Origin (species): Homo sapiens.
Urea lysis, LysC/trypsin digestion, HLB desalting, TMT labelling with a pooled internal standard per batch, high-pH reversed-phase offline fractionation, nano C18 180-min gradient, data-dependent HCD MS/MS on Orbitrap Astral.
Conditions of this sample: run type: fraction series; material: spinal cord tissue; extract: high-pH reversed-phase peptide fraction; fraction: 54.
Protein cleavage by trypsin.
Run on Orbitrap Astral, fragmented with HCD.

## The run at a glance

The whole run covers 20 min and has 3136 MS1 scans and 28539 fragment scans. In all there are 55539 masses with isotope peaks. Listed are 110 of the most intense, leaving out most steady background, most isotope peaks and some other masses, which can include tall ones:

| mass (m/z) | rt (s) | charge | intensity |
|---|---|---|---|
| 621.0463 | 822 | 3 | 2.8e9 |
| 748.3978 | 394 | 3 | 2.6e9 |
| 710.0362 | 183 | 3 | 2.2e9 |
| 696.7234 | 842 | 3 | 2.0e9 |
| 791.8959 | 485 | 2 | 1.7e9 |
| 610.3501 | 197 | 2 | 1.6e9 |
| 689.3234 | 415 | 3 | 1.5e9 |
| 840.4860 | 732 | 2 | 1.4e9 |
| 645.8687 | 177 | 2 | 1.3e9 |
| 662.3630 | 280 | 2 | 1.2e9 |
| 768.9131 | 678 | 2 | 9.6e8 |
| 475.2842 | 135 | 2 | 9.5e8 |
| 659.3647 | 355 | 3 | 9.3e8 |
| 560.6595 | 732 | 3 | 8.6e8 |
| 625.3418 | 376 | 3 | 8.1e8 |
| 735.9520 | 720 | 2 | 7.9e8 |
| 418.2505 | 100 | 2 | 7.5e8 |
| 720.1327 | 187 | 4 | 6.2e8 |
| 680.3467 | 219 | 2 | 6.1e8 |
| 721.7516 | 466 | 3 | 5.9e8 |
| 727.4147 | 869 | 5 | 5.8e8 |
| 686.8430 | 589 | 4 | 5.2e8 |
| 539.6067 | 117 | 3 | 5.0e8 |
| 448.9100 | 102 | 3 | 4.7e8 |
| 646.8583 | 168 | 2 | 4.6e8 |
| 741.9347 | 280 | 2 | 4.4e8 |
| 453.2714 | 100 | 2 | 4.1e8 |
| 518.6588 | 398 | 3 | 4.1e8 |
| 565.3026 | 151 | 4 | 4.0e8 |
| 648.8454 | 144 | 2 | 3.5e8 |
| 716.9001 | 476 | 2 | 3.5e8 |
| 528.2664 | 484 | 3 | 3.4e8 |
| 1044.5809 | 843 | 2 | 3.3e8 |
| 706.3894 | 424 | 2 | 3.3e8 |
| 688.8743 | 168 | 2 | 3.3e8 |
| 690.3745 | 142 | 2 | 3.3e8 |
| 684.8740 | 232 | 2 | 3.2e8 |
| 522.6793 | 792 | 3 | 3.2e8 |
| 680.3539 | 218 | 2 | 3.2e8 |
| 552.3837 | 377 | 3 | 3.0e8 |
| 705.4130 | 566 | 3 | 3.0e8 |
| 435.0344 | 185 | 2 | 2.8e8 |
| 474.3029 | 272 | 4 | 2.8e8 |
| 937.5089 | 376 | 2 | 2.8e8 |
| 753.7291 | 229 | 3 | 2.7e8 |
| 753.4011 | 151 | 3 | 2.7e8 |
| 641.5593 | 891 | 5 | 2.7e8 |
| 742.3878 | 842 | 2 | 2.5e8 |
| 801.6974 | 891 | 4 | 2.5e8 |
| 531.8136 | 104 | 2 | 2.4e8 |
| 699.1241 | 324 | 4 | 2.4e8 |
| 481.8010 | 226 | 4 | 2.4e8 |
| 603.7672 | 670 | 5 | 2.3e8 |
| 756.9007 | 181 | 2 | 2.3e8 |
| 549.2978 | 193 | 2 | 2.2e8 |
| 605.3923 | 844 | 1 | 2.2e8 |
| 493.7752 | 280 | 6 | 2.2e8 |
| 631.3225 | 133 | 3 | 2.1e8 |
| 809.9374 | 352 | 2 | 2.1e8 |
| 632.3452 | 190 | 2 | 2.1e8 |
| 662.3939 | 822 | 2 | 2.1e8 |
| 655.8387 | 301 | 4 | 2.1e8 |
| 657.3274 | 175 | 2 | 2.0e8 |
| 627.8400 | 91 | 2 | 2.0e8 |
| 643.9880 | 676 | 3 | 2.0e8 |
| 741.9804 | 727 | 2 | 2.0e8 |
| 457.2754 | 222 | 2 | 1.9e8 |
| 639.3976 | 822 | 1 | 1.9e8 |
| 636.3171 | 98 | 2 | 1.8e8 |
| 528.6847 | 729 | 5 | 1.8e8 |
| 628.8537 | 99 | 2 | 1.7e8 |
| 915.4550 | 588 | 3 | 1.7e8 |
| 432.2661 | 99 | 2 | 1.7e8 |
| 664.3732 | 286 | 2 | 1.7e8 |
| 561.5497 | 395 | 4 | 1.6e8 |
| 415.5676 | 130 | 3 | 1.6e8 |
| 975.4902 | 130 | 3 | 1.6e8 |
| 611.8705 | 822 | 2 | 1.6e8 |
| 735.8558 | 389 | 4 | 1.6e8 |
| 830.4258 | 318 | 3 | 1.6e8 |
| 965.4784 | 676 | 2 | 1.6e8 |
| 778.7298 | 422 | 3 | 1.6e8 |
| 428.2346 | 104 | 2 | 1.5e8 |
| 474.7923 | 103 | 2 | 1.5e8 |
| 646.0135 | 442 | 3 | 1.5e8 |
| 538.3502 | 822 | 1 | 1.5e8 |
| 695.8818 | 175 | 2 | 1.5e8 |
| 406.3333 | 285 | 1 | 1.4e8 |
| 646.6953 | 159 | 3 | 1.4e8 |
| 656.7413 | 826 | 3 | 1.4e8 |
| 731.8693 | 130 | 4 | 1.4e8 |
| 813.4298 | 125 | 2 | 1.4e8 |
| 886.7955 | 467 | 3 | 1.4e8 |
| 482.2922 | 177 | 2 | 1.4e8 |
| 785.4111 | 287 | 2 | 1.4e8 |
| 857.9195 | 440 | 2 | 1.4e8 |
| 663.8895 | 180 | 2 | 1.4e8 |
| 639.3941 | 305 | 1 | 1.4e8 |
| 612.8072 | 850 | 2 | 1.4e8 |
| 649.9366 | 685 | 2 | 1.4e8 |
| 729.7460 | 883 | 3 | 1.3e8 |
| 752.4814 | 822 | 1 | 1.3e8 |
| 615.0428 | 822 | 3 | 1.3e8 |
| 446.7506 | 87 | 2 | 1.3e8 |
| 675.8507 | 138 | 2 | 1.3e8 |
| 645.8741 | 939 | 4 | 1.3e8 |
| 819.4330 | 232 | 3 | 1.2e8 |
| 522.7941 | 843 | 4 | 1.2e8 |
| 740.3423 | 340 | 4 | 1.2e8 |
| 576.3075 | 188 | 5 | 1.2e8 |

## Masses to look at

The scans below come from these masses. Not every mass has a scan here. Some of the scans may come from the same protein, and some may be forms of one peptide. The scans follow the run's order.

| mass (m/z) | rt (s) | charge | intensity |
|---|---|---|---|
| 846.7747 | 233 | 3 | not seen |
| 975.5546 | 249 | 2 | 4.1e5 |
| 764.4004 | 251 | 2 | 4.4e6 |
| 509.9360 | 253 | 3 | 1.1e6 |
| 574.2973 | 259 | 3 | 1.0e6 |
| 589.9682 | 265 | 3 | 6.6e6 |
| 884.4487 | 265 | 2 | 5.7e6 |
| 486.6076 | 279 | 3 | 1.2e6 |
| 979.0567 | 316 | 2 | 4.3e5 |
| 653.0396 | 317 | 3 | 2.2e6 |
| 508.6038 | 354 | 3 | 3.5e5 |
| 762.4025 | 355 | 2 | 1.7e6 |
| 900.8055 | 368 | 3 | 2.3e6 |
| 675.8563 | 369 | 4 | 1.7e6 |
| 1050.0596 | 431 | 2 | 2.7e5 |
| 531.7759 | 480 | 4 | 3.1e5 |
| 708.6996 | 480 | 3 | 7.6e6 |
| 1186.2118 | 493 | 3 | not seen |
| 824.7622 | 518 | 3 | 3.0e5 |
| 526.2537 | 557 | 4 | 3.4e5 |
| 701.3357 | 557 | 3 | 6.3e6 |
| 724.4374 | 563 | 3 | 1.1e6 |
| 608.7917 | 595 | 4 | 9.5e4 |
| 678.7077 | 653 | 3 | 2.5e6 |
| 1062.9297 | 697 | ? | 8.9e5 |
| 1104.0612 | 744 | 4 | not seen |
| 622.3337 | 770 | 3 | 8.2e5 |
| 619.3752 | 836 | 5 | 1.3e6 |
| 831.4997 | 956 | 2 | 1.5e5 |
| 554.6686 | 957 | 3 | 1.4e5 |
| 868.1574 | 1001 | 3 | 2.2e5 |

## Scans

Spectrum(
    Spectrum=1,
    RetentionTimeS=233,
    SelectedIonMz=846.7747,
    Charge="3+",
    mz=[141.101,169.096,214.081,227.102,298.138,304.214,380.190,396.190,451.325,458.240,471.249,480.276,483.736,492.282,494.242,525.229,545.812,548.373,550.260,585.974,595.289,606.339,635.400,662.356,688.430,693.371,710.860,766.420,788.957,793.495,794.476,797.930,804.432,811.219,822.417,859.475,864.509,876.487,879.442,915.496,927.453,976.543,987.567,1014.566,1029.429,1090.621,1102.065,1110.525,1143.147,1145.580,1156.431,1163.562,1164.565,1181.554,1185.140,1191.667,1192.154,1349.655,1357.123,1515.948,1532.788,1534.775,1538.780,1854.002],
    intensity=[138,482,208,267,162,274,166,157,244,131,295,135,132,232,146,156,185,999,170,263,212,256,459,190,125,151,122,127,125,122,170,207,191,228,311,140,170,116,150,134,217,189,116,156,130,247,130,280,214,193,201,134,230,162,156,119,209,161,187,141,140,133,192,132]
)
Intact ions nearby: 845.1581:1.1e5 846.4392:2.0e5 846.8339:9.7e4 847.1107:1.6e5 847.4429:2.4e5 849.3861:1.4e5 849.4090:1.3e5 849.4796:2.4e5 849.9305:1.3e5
Interpretation: (tmtpro)-AETSEGSGSAPAVPEASASPK(tmtpro) [confident]
Source protein: Methyl-CpG-binding protein 2 (MECP2, P51608)
Identified fragments: 451.325: y1; 548.373: y2; 635.400: y3; 864.509: y6; 1090.621: y8; 545.812: y8 2+; 606.339: b3; 693.371: b4; 822.417: b5; 879.442: b6; 1110.525: b9; 1181.554: b10; 1349.655: b12; 688.430: y4-H2O; 976.543: y7-NH3; 1163.562: b10-H2O; 298.138: PEA internal

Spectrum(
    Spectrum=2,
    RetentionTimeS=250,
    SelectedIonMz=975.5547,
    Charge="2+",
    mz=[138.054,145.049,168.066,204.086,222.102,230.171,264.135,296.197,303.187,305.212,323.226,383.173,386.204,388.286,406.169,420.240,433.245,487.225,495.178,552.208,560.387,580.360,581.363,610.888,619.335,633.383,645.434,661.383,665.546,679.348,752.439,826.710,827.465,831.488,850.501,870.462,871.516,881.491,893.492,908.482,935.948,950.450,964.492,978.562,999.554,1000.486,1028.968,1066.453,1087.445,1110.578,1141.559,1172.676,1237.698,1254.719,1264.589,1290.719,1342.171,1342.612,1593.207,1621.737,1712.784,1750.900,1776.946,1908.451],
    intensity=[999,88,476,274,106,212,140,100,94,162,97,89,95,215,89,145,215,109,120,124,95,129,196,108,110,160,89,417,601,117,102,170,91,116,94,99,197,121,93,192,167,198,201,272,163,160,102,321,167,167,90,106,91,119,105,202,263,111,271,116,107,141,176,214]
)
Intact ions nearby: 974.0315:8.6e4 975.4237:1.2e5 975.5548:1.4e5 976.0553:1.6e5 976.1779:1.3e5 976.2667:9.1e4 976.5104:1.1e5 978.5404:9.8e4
Interpretation: (tmtpro)-LPAVEGTPC(cam)GK(tmtpro)GR [possible]
Source protein: A disintegrin and metalloproteinase with thrombospondin motifs 5 (ADAMTS5, Q9UNA0), if the peptide is right
Identified fragments: 881.491: y5; 978.562: y6; 871.516: b6; 305.212: intact tag

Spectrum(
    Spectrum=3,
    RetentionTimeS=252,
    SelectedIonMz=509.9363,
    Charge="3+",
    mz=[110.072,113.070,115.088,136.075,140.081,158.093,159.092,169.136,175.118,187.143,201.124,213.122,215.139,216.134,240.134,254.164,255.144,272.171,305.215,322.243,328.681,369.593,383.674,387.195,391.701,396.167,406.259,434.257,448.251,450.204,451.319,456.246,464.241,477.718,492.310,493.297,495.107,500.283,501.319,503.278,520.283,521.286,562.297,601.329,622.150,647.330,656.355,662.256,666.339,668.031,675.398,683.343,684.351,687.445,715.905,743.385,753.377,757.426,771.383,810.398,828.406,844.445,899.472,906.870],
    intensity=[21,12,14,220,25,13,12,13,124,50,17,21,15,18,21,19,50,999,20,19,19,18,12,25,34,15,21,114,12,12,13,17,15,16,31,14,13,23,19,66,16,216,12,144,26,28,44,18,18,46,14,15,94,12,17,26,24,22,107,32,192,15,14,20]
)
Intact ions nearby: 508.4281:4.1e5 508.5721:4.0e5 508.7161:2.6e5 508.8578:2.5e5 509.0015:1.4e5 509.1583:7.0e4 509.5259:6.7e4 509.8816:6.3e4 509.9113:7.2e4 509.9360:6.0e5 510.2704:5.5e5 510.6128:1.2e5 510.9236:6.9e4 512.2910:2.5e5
Interpretation: (tmtpro)-ESYSGVTLDPR [confident]
Source protein: Complement C5 (C5, P01031)
Identified fragments: 175.118: y1; 272.171: y2; 387.195: y3; 500.283: y4; 601.329: y5; 757.426: y7; 844.445: y8; 434.257: b1; 521.286: b2; 684.351: b3; 771.383: b4; 828.406: b5; 158.093: y1-NH3; 255.144: y2-NH3; 503.278: b2-H2O; 666.339: b3-H2O; 753.377: b4-H2O; 810.398: b5-H2O; 406.259: a1; 493.297: a2; 656.355: a3; 743.385: a4; 187.143: TL-CO internal; 201.124: VT internal; 215.139: TL internal; 136.075: imm Y; 305.215: intact tag

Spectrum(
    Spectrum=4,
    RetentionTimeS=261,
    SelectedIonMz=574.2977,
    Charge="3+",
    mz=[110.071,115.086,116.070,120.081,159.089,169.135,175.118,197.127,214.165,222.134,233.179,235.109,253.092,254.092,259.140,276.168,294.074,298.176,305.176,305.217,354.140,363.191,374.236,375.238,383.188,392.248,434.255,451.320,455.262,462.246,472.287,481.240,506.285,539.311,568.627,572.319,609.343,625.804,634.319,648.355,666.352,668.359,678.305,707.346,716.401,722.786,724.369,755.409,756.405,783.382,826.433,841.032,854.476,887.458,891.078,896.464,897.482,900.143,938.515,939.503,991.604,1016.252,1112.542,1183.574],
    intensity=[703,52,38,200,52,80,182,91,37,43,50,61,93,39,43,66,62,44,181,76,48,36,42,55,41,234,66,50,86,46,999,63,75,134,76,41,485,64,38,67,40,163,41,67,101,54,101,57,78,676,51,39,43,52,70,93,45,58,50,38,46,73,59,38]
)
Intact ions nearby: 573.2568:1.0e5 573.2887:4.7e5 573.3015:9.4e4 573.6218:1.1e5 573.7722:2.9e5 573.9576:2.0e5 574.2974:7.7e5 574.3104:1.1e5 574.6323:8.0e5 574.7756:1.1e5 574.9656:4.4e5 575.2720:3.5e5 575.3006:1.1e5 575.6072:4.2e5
Interpretation: (tmtpro)-SFEDLTDHPVTR [confident]
Source protein: Disintegrin and metalloproteinase domain-containing protein 17 (ADAM17, P78536)
Identified fragments: 175.118: y1; 276.168: y2; 375.238: y3; 472.287: y4; 609.343: y5; 305.176: y5 2+; 724.369: y6; 938.515: y8; 392.248: b1; 539.311: b2; 668.359: b3; 783.382: b4; 896.464: b5; 1112.542: b7; 259.140: y2-NH3; 455.262: y4-NH3; 707.346: y6-NH3; 568.627: precursor-NH3 3+; 169.135: PV-CO internal; 197.127: PV internal; 253.092: DH internal; 298.176: PVT internal; 354.140: TDH internal; 110.071: imm H; 120.081: imm F

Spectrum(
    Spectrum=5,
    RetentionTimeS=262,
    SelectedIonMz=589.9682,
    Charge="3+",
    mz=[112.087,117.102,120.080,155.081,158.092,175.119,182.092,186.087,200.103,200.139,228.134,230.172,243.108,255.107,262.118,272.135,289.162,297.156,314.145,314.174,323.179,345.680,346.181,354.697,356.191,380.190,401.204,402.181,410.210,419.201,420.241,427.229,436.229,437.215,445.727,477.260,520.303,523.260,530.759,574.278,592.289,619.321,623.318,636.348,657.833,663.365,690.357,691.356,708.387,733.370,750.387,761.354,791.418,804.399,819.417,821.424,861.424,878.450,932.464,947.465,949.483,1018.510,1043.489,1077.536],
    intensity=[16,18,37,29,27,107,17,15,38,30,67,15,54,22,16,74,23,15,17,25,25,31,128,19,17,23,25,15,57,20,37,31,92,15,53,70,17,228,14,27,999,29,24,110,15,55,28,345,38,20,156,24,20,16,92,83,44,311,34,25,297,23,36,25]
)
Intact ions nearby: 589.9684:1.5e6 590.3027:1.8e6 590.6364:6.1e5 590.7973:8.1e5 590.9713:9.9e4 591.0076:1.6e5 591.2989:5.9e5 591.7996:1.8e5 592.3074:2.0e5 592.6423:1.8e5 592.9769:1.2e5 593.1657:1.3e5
Interpretation: (tmtpro)-DGDVQAGANLSFNR [confident]
Source protein: Cytoplasmic dynein 1 intermediate chain 1 (DYNC1I1, O14576)
Identified fragments: 175.119: y1; 289.162: y2; 436.229: y3; 523.260: y4; 636.348: y5; 750.387: y6; 821.424: y7; 878.450: y8; 949.483: y9; 1077.536: y10; 420.241: b1; 477.260: b2; 592.289: b3; 691.356: b4; 819.417: b5; 947.465: b7; 1018.510: b8; 158.092: y1-NH3; 272.135: y2-NH3; 419.201: y3-NH3; 619.321: y5-NH3; 733.370: y6-NH3; 804.399: y7-NH3; 861.424: y8-NH3; 932.464: y9-NH3; 530.759: y10-NH3 2+; 574.278: b3-H2O; 663.365: a4; 791.418: a5; 186.087: AN internal; 200.103: QA internal; 200.139: VQ-CO internal; 228.134: VQ internal; 243.108: GAN internal; 262.118: FN internal; 314.145: AGAN internal; 356.191: VQAG internal; 112.087: imm R-NH3; 120.080: imm F

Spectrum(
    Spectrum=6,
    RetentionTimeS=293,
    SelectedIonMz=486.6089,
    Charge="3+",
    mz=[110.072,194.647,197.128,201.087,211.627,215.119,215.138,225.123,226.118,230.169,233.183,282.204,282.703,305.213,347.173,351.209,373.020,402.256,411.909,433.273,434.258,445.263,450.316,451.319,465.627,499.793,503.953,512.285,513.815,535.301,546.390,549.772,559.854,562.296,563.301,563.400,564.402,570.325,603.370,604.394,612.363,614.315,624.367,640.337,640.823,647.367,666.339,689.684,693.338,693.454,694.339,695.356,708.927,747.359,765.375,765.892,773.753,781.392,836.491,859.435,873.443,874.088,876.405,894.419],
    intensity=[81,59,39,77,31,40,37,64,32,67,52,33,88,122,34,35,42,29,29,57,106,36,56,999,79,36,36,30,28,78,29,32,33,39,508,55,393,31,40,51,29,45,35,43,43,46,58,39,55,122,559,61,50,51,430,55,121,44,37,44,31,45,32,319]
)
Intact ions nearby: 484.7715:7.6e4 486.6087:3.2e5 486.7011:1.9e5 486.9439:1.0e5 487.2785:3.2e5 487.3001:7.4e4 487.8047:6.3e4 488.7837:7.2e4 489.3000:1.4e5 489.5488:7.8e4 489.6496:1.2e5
Interpretation: (tmtpro)-EEMAELK(tmtpro) [confident]
Source protein: Colorectal mutant cancer protein (MCC, P23508)
Identified fragments: 451.319: y1; 564.402: y2; 282.703: y2 2+; 434.258: b1; 563.301: b2; 694.339: b3; 765.375: b4; 894.419: b5; 546.390: y2-H2O; 747.359: b4-H2O; 876.405: b5-H2O; 535.301: a2; 666.339: a3; 201.087: AE internal; 305.213: intact tag

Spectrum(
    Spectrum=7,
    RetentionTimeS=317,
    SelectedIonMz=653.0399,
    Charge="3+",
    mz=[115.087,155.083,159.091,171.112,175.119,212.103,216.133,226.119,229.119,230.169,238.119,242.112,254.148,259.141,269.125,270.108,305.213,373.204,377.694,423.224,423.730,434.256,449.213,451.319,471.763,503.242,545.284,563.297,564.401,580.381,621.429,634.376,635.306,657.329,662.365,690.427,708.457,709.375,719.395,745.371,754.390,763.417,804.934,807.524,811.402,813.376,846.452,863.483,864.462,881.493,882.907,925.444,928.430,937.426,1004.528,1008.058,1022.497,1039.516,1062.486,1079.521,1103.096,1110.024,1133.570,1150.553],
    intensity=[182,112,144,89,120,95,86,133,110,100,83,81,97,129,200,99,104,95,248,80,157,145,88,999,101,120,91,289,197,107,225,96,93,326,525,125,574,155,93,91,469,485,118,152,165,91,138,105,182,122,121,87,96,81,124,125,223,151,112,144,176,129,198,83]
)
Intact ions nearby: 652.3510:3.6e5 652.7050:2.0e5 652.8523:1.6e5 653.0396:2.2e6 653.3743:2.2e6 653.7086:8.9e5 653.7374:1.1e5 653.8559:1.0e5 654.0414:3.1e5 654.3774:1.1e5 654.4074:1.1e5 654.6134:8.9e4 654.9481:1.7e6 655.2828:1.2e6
Interpretation: (tmtpro)-EEVTTREVSGIK(tmtpro) isolated at M+1 [probable]
Source protein: Lamin-B2 (LMNB2, Q03252)
Identified fragments: 451.319: y1; 564.401: y2; 621.429: y3; 708.457: y4; 807.524: y5; 434.256: b1; 563.297: b2; 662.365: b3; 763.417: b4; 864.462: b5; 545.284: b2-H2O; 846.452: b5-H2O; 634.376: a3; 305.213: intact tag

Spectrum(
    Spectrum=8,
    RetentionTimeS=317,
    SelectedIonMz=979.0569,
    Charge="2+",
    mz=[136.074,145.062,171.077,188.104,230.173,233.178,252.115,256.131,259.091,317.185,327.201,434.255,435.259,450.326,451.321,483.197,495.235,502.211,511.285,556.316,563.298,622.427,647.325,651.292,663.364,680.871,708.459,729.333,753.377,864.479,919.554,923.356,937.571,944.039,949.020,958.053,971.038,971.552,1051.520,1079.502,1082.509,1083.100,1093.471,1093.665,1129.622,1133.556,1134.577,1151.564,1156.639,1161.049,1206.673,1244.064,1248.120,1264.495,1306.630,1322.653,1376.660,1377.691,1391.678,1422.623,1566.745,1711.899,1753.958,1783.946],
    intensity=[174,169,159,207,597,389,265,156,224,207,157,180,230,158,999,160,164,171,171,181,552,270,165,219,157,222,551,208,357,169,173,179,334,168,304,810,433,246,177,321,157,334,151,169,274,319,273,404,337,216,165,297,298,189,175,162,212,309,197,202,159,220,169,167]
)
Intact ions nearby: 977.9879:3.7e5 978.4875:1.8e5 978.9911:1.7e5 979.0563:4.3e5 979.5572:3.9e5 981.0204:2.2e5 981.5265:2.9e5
Interpretation: (tmtpro)-EEVTTREVSGIK(tmtpro) isolated at M+1 [possible]
Source protein: Lamin-B2 (LMNB2, Q03252), if the peptide is right
Identified fragments: 451.321: y1; 708.459: y4; 434.255: b1; 563.298: b2; 864.479: b5; 919.554: y6-NH3

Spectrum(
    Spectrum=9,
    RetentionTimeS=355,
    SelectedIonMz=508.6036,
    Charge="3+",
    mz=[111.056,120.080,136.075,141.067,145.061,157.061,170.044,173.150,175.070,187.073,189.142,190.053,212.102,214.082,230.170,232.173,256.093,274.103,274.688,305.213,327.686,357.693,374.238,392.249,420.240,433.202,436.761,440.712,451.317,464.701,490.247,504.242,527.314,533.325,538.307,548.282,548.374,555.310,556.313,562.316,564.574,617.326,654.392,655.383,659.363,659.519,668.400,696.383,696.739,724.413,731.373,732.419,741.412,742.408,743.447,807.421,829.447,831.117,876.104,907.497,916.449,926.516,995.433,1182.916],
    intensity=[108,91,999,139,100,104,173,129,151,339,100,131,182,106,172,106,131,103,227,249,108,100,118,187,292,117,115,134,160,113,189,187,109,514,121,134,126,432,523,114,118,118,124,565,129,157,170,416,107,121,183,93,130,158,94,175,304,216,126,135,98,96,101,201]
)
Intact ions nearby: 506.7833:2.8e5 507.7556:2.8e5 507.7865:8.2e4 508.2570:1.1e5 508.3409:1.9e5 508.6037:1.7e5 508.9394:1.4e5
Interpretation: (tmtpro)-DLYPNLAEER [confident]
Source protein: Colorectal mutant cancer protein (MCC, P23508)
Identified fragments: 433.202: y3; 504.242: y4; 617.326: y5; 731.373: y6; 420.240: b1; 533.325: b2; 696.383: b3; 907.497: b5; 392.249: a1; 668.400: a3; 136.075: imm Y; 305.213: intact tag

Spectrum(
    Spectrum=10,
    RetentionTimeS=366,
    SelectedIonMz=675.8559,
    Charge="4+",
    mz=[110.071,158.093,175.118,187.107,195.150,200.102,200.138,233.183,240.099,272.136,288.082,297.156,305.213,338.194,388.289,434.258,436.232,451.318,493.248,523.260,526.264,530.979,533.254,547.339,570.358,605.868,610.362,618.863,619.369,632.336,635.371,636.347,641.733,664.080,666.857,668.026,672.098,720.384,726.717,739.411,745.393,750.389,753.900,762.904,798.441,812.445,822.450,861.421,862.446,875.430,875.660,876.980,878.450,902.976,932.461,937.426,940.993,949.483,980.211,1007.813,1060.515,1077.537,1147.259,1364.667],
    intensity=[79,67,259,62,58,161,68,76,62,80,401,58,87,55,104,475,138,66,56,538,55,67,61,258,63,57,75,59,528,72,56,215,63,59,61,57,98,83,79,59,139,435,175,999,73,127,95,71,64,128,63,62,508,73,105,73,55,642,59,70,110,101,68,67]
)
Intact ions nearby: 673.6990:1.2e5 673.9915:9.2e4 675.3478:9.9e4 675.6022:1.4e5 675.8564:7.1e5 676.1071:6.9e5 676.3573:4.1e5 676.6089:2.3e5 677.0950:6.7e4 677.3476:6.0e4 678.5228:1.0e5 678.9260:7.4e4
Compared with scan 5, this peptide measures about 932.51 Da heavier. Shared peaks include that scan's y1, y3, y4, y5, y6, y8, y9 and y10.
Interpretation: (tmtpro)-ELEEK(tmtpro)DGDVQAGANLSFNR [confident]
Source protein: Cytoplasmic dynein 1 intermediate chain 1 (DYNC1I1, O14576)
Identified fragments: 175.118: y1; 436.232: y3; 523.260: y4; 636.347: y5; 750.389: y6; 878.450: y8; 949.483: y9; 1077.537: y10; 434.258: b1; 547.339: b2; 619.369: b5 2+; 762.904: b8 2+; 812.445: b9 2+; 158.093: y1-NH3; 272.136: y2-NH3; 861.421: y8-NH3; 932.461: y9-NH3; 1060.515: y10-NH3; 610.362: b5-H2O 2+; 753.900: b8-H2O 2+; 902.976: b11-H2O 2+; 200.102: QA internal; 288.082: DGD internal; 720.384: K(tmtpro)DGD internal; 305.213: intact tag

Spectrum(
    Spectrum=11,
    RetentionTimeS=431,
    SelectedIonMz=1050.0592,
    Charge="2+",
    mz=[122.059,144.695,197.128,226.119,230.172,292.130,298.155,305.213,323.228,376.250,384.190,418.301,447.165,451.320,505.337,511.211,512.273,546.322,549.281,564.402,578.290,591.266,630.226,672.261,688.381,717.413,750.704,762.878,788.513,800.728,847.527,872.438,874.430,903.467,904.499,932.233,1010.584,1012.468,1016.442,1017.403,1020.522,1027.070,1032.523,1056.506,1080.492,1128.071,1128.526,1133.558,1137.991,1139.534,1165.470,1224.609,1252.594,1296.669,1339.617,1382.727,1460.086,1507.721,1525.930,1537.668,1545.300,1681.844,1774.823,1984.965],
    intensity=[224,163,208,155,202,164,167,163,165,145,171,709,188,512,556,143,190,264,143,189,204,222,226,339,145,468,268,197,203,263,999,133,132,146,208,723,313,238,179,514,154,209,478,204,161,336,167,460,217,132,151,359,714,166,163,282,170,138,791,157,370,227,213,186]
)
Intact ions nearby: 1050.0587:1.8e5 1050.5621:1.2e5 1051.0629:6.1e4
Interpretation: (tmtpro)-ISPDGEEGYPGELK(tmtpro) [confident]
Source protein: Galactose mutarotase (GALM, Q96C23)
Identified fragments: 451.320: y1; 564.402: y2; 847.527: y5; 1010.584: y6; 1382.727: y10; 1681.844: y13; 418.301: b1; 505.337: b2; 717.413: b4; 903.467: b6; 1032.523: b7; 1252.594: b9; 1224.609: a9; 305.213: intact tag

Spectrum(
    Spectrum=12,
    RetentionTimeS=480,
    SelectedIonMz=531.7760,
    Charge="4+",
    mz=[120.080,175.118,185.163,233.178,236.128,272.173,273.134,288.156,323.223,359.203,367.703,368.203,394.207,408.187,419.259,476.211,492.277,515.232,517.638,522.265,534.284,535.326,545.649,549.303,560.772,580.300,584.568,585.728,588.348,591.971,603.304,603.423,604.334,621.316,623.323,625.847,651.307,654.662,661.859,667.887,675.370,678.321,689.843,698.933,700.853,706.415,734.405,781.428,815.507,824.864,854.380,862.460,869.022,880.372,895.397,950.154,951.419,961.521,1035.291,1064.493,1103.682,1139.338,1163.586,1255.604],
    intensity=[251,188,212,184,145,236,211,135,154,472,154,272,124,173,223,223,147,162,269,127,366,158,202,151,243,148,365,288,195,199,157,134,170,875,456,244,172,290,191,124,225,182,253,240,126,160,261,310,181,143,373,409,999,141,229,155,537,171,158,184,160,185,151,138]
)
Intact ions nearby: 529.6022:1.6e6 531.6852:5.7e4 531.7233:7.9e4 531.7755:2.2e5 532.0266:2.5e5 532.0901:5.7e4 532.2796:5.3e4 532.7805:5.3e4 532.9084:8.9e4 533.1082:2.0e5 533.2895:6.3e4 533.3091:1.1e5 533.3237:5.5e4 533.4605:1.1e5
Interpretation: (tmtpro)-NDSLAGVVIADNEYPSR [confident]
Source protein: Synaptobrevin homolog YKT6 (YKT6, O15498)
Identified fragments: 175.118: y1; 359.203: y3; 522.265: y4; 651.307: y5; 880.372: y7; 951.419: y8; 476.211: y8 2+; 1064.493: y9; 1163.586: y10; 419.259: b1; 534.284: b2; 621.316: b3; 734.405: b4; 862.460: b6; 961.521: b7; 603.304: b3-H2O

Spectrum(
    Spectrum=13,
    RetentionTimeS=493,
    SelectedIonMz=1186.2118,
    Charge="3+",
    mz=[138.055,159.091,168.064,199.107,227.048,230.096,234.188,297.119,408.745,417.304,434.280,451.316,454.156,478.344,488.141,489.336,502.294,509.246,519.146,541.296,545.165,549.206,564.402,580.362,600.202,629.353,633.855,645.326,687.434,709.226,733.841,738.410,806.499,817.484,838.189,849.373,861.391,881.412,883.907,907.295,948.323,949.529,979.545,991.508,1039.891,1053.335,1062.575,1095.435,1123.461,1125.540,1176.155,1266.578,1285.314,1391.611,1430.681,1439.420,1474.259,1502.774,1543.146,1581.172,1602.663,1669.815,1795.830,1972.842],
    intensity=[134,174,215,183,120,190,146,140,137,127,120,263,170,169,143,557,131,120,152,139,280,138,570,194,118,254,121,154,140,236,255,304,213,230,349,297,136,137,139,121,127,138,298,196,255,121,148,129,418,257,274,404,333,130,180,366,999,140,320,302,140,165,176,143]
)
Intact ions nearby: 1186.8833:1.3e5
Interpretation: (tmtpro)-IAPTEYTC(cam)EDNVNPC(cam)GDDAYC(cam)NQIK(tmtpro) isolated at M+1 [probable]
Source protein: Low-density lipoprotein receptor-related protein 1B (LRP1B, Q9NZR2)
Identified fragments: 451.316: y1; 564.402: y2; 806.499: y4; 1430.681: y9; 489.336: b2; 687.434: b4; 979.545: b6; 1062.575: b7-H2O

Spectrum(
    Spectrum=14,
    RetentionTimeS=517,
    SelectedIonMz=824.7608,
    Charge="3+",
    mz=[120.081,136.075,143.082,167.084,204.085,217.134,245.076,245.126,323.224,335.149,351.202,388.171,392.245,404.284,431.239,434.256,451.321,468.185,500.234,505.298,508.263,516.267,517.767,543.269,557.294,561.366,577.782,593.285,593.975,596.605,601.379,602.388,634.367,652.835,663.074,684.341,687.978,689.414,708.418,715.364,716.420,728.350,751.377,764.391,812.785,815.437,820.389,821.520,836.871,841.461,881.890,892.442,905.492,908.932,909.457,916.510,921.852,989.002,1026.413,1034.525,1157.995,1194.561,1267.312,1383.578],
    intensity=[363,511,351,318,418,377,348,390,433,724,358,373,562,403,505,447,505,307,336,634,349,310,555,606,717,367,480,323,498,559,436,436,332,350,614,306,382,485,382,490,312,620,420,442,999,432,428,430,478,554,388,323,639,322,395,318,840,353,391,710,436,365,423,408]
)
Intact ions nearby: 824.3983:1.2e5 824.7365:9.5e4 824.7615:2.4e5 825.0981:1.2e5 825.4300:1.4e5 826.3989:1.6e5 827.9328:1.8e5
Interpretation: (tmtpro)-SPISTDEC(cam)SIQELEQK(tmtpro) [confident]
Source protein: Leucine zipper putative tumor suppressor 1 (LZTS1, Q9Y250)
Identified fragments: 451.321: y1; 708.418: y3; 821.520: y4; 892.442: y12 2+; 392.245: b1; 602.388: b3; 689.414: b4; 905.492: b6; 1034.525: b7; 1194.561: b8; 561.366: y2-H2O

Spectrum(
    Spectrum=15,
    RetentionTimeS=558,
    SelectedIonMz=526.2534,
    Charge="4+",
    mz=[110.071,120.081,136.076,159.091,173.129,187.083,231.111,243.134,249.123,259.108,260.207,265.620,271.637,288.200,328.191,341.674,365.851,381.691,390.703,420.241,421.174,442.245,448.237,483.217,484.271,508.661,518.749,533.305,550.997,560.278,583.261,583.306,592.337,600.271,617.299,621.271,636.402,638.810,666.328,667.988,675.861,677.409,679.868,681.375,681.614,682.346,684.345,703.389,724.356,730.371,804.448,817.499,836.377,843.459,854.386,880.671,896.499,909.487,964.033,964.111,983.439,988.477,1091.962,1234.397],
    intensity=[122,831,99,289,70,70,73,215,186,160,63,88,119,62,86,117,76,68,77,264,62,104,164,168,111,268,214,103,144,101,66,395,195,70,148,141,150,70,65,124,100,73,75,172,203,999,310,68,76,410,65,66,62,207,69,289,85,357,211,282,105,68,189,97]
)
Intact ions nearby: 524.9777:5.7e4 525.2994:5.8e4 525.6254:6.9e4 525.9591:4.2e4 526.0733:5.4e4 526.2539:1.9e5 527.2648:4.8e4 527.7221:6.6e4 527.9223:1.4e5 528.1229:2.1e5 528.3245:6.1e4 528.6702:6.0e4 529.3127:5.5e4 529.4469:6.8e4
Interpretation: (tmtpro)-DYFLEFEGDPHC(cam)LR [confident]
Source protein: Guanine nucleotide-binding protein subunit alpha-13 (GNA13, Q14344)
Identified fragments: 288.200: y2; 448.237: y3; 682.346: y5; 341.674: y5 2+; 854.386: y7; 983.439: y8; 420.241: b1; 583.306: b2; 730.371: b3; 843.459: b4; 836.377: y7-H2O; 483.217: y8-H2O 2+; 621.271: y10-H2O 2+; 110.071: imm H; 120.081: imm F; 136.076: imm Y

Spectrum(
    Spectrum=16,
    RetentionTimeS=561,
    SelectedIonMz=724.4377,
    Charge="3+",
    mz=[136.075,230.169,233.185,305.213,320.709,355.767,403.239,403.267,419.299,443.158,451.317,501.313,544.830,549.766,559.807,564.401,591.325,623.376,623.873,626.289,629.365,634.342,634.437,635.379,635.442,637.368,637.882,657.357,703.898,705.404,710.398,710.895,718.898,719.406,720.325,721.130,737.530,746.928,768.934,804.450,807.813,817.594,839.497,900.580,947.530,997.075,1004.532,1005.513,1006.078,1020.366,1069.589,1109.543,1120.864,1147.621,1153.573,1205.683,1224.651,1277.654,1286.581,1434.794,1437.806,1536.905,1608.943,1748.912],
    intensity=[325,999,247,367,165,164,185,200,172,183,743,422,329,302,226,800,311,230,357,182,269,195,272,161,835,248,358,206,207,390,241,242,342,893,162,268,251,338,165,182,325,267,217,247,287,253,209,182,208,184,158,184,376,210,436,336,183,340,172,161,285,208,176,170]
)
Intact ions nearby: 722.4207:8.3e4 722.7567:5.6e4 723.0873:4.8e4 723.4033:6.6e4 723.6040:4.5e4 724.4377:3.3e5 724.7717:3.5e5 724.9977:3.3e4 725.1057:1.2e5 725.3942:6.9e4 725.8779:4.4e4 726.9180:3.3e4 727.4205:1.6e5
Interpretation: (tmtpro)-K(tmtpro)YTSWYVALK(tmtpro) [confident]
Source protein: Fibroblast growth factor 2 (FGF2, P09038)
Identified fragments: 451.317: y1; 564.401: y2; 635.442: y3; 1434.794: y9; 737.530: b1; 900.580: b2; 501.313: b3 2+; 544.830: b4 2+; 637.882: b5 2+; 1437.806: b6; 719.406: b6 2+; 768.934: b7 2+; 804.450: b8 2+; 629.365: b5-NH3 2+; 710.398: b6-H2O 2+; 710.895: b6-NH3 2+; 136.075: imm Y; 305.213: intact tag

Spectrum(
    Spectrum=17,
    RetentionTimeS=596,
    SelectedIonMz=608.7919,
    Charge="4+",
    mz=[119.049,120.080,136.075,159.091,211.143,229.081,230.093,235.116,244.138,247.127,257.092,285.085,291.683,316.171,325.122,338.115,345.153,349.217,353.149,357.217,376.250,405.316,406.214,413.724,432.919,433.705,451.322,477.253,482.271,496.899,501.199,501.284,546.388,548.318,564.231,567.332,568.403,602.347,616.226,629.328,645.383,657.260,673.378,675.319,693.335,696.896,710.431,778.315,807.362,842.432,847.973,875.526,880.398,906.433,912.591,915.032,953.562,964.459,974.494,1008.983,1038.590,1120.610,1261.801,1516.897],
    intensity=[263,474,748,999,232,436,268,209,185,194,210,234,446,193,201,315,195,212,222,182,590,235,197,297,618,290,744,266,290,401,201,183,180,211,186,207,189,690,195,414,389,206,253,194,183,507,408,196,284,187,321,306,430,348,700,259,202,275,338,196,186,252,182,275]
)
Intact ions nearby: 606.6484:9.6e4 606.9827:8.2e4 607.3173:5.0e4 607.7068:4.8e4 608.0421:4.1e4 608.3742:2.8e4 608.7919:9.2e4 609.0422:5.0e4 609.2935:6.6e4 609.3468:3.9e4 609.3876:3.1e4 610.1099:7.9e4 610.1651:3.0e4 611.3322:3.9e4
Interpretation: (tmtpro)-APEAWDYGQGFVNEEM(ox)IR [probable]
Source protein: NADH-cytochrome b5 reductase 3 (CYB5R3, P00387)
Identified fragments: 693.335: y5; 807.362: y6; 906.433: y7; 880.398: y14 2+; 376.250: b1; 602.347: b3; 673.378: b4; 974.494: b6; 629.328: y5-CH4SO; 675.319: y5-H2O; 842.432: y7-CH4SO; 120.080: imm F; 136.075: imm Y; 159.091: imm W

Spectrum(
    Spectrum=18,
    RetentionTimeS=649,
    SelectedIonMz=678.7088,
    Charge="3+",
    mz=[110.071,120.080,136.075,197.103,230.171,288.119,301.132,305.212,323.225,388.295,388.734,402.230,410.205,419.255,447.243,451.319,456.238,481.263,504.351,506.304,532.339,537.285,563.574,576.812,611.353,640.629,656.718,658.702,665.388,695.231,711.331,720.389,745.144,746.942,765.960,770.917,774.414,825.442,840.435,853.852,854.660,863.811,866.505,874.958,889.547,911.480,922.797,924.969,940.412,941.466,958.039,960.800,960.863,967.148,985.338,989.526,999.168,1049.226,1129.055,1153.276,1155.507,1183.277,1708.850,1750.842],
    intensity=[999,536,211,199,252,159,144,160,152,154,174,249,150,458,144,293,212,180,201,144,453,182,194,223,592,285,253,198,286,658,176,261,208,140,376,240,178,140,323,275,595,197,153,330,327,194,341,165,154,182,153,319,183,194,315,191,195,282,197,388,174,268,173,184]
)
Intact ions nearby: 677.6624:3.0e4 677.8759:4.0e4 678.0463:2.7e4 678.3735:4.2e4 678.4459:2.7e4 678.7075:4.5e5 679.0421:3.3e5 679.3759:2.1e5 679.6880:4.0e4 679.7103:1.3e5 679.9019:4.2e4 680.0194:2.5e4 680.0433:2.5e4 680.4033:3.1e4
Interpretation: (tmtpro)-NLFPLFSHYC(cam)K(tmtpro) [confident]
Source protein: RAD50-interacting protein 1 (RINT1, Q6NUQ1)
Identified fragments: 451.319: y1; 611.353: y2; 774.414: y3; 911.480: y4; 456.238: y4 2+; 419.255: b1; 532.339: b2; 889.547: b5; 504.351: a2; 110.071: imm H; 120.080: imm F; 136.075: imm Y; 305.212: intact tag

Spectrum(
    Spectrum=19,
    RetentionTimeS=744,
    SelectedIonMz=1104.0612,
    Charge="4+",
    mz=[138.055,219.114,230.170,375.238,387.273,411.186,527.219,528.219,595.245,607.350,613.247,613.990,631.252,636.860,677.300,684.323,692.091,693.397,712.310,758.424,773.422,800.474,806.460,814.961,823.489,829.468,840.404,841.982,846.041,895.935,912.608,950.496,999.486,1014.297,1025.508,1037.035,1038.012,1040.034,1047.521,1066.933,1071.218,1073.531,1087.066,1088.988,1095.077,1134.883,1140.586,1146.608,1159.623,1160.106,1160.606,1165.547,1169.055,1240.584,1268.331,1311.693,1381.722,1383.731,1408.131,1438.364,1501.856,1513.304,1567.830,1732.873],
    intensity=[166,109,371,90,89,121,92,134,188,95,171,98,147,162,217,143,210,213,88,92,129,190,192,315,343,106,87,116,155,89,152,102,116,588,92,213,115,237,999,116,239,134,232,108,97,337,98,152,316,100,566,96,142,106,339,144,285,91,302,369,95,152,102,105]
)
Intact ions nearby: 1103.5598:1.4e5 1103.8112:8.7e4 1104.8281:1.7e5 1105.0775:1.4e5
Interpretation: (tmtpro)-YK(tmtpro)EENIELAFDDLEPPTDDSVAAVDQASHQSLVR isolated at M+3 [possible]
Source protein: Unconventional myosin-XVIIIa (MYO18A, Q92614), if the peptide is right
Identified fragments: 387.273: y3; 1140.586: y10; 1381.722: y13; 1567.830: y15; 636.860: b5 2+; 693.397: b6 2+; 1095.077: b13 2+; 1159.623: b14 2+; 1038.012: y20-H2O 2+

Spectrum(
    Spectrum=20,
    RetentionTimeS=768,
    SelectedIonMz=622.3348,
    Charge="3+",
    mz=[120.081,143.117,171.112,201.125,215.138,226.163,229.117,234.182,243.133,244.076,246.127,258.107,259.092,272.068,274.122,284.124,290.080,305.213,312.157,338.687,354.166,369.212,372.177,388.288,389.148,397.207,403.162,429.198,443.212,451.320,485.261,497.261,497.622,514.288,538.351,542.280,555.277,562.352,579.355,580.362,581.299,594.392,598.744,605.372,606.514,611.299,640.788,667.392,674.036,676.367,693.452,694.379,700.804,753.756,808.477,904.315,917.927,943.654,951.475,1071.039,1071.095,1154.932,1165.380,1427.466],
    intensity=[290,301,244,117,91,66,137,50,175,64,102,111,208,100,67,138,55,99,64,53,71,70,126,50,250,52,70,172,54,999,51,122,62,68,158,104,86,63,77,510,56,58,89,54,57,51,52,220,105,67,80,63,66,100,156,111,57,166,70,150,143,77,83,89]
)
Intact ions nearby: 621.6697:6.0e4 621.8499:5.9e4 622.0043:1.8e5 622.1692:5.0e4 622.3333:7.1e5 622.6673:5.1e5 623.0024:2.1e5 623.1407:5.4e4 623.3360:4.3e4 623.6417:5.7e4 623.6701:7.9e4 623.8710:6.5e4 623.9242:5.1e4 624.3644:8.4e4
Interpretation: AVEELLEC(cam)LDLEK(tmtpro) [confident]
Source protein: Unconventional myosin-XVIIIa (MYO18A, Q92614)
Identified fragments: 451.320: y1; 226.163: y1 2+; 580.362: y2; 693.452: y3; 808.477: y4; 171.112: b2; 429.198: b4; 542.280: b5; 562.352: y2-H2O; 143.117: a2; 514.288: a5; 354.166: EEL-H2O internal; 372.177: EEL internal; 389.148: C(cam)LD internal; 403.162: LEC(cam) internal; 485.261: EELL internal; 305.213: intact tag

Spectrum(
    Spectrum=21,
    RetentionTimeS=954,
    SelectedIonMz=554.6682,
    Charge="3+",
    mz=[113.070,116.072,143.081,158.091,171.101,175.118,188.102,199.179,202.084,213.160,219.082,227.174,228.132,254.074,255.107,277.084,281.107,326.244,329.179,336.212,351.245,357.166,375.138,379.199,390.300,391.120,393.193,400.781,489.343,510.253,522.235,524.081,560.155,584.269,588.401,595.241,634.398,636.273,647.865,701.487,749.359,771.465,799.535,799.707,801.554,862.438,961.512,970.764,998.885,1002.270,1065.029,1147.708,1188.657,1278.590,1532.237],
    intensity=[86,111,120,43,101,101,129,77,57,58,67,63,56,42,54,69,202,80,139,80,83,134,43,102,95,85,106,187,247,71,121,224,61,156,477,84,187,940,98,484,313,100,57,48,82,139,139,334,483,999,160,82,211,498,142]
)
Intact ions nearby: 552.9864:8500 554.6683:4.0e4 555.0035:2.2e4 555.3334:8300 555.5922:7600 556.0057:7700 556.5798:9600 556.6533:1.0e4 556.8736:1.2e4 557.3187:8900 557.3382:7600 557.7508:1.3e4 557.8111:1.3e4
Interpretation: (tmtpro)-IAVLVLLNEMSR [confident]
Source protein: Anaphase-promoting complex subunit 5 (ANAPC5, Q9UJX4)
Identified fragments: 175.118: y1; 393.193: y3; 522.235: y4; 636.273: y5; 749.359: y6; 862.438: y7; 961.512: y8; 489.343: b2; 588.401: b3; 701.487: b4; 158.091: y1-NH3; 390.300: a1; 326.244: LVL internal

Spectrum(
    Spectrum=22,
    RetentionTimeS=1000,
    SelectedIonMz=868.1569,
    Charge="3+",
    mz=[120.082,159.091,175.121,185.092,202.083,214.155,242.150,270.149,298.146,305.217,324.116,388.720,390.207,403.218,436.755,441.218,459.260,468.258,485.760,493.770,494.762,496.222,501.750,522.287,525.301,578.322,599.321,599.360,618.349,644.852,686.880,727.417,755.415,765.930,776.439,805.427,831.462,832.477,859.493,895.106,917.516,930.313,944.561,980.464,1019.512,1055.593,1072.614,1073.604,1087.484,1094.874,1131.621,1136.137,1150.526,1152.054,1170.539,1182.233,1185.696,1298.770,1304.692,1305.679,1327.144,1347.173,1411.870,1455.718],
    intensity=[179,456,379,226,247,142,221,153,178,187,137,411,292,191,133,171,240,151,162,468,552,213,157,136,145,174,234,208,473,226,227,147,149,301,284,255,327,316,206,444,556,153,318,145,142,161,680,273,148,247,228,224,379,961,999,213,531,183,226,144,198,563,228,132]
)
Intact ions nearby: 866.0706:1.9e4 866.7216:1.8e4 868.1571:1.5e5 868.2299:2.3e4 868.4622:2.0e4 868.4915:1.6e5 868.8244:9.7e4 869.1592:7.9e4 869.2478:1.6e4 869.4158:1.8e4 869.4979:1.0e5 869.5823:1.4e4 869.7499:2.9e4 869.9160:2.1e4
Interpretation: (tmtpro)-QANWLSVSNIIQLGGTIIGSAR [probable]
Source protein: ATP-dependent 6-phosphofructokinase, liver type (PFKL, P17858)
Identified fragments: 175.121: y1; 390.207: y4; 831.462: y9; 944.561: y10; 1072.614: y11; 1185.696: y12; 1298.770: y13; 618.349: b3; 917.516: b5; 1304.692: b9; 599.360: y6-NH3; 1055.593: y11-NH3; 159.091: imm W

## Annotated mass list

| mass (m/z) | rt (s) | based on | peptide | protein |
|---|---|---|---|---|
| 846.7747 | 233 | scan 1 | (tmtpro)-AETSEGSGSAPAVPEASASPK(tmtpro) | MECP2 |
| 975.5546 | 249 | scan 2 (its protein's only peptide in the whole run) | (tmtpro)-LPAVEGTPC(cam)GK(tmtpro)GR (uncertain) | ADAMTS5, if the peptide is right (rests on one peptide) |
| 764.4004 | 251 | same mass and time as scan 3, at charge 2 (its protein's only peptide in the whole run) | (tmtpro)-ESYSGVTLDPR | C5 (rests on one peptide) |
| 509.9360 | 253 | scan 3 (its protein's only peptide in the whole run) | (tmtpro)-ESYSGVTLDPR | C5 (rests on one peptide) |
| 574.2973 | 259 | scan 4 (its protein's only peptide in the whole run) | (tmtpro)-SFEDLTDHPVTR | ADAM17 (rests on one peptide) |
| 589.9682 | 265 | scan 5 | (tmtpro)-DGDVQAGANLSFNR | DYNC1I1 |
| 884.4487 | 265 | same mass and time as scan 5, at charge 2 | (tmtpro)-DGDVQAGANLSFNR | DYNC1I1 |
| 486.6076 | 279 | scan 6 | (tmtpro)-EEMAELK(tmtpro) | MCC |
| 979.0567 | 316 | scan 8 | (tmtpro)-EEVTTREVSGIK(tmtpro) isolated at M+1 (only a guess) | LMNB2, if the peptide is right |
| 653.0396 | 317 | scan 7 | (tmtpro)-EEVTTREVSGIK(tmtpro) isolated at M+1 | LMNB2 |
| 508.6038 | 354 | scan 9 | (tmtpro)-DLYPNLAEER | MCC |
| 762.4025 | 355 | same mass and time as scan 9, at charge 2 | (tmtpro)-DLYPNLAEER | MCC |
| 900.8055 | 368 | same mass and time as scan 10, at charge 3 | (tmtpro)-ELEEK(tmtpro)DGDVQAGANLSFNR | DYNC1I1 |
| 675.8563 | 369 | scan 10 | (tmtpro)-ELEEK(tmtpro)DGDVQAGANLSFNR | DYNC1I1 |
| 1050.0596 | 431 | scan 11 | (tmtpro)-ISPDGEEGYPGELK(tmtpro) | GALM |
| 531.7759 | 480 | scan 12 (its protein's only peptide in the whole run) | (tmtpro)-NDSLAGVVIADNEYPSR | YKT6 (rests on one peptide) |
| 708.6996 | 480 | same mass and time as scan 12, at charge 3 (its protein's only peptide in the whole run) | (tmtpro)-NDSLAGVVIADNEYPSR | YKT6 (rests on one peptide) |
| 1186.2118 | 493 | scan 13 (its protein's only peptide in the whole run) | (tmtpro)-IAPTEYTC(cam)EDNVNPC(cam)GDDAYC(cam)NQIK(tmtpro) isolated at M+1 | LRP1B (rests on one peptide) |
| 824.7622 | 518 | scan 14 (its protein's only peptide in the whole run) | (tmtpro)-SPISTDEC(cam)SIQELEQK(tmtpro) | LZTS1 (rests on one peptide) |
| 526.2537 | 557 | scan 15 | (tmtpro)-DYFLEFEGDPHC(cam)LR | GNA13 |
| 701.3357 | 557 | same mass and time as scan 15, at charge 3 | (tmtpro)-DYFLEFEGDPHC(cam)LR | GNA13 |
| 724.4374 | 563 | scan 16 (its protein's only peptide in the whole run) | (tmtpro)-K(tmtpro)YTSWYVALK(tmtpro) | FGF2 (rests on one peptide) |
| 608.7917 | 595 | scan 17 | (tmtpro)-APEAWDYGQGFVNEEM(ox)IR | CYB5R3 |
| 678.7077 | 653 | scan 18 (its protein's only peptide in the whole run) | (tmtpro)-NLFPLFSHYC(cam)K(tmtpro) | RINT1 (rests on one peptide) |
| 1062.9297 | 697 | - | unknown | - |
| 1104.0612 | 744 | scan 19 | (tmtpro)-YK(tmtpro)EENIELAFDDLEPPTDDSVAAVDQASHQSLVR isolated at M+3 (uncertain) | MYO18A, if the peptide is right |
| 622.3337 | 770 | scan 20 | AVEELLEC(cam)LDLEK(tmtpro) | MYO18A |
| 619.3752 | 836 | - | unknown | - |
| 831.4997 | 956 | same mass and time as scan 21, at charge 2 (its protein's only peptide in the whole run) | (tmtpro)-IAVLVLLNEMSR | ANAPC5 (rests on one peptide) |
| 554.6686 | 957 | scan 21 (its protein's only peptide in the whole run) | (tmtpro)-IAVLVLLNEMSR | ANAPC5 (rests on one peptide) |
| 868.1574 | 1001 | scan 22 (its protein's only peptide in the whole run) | (tmtpro)-QANWLSVSNIIQLGGTIIGSAR | PFKL (rests on one peptide) |

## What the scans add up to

- Scans 5 and 10: 2 peptides of Cytoplasmic dynein 1 intermediate chain 1 (DYNC1I1, O14576). These scans cover residues 259-277 of its 645 residues.
- Scans 6 and 9: 2 peptides of Colorectal mutant cancer protein (MCC, P23508). These scans cover residues 219-228 and 627-633 of its 829 residues.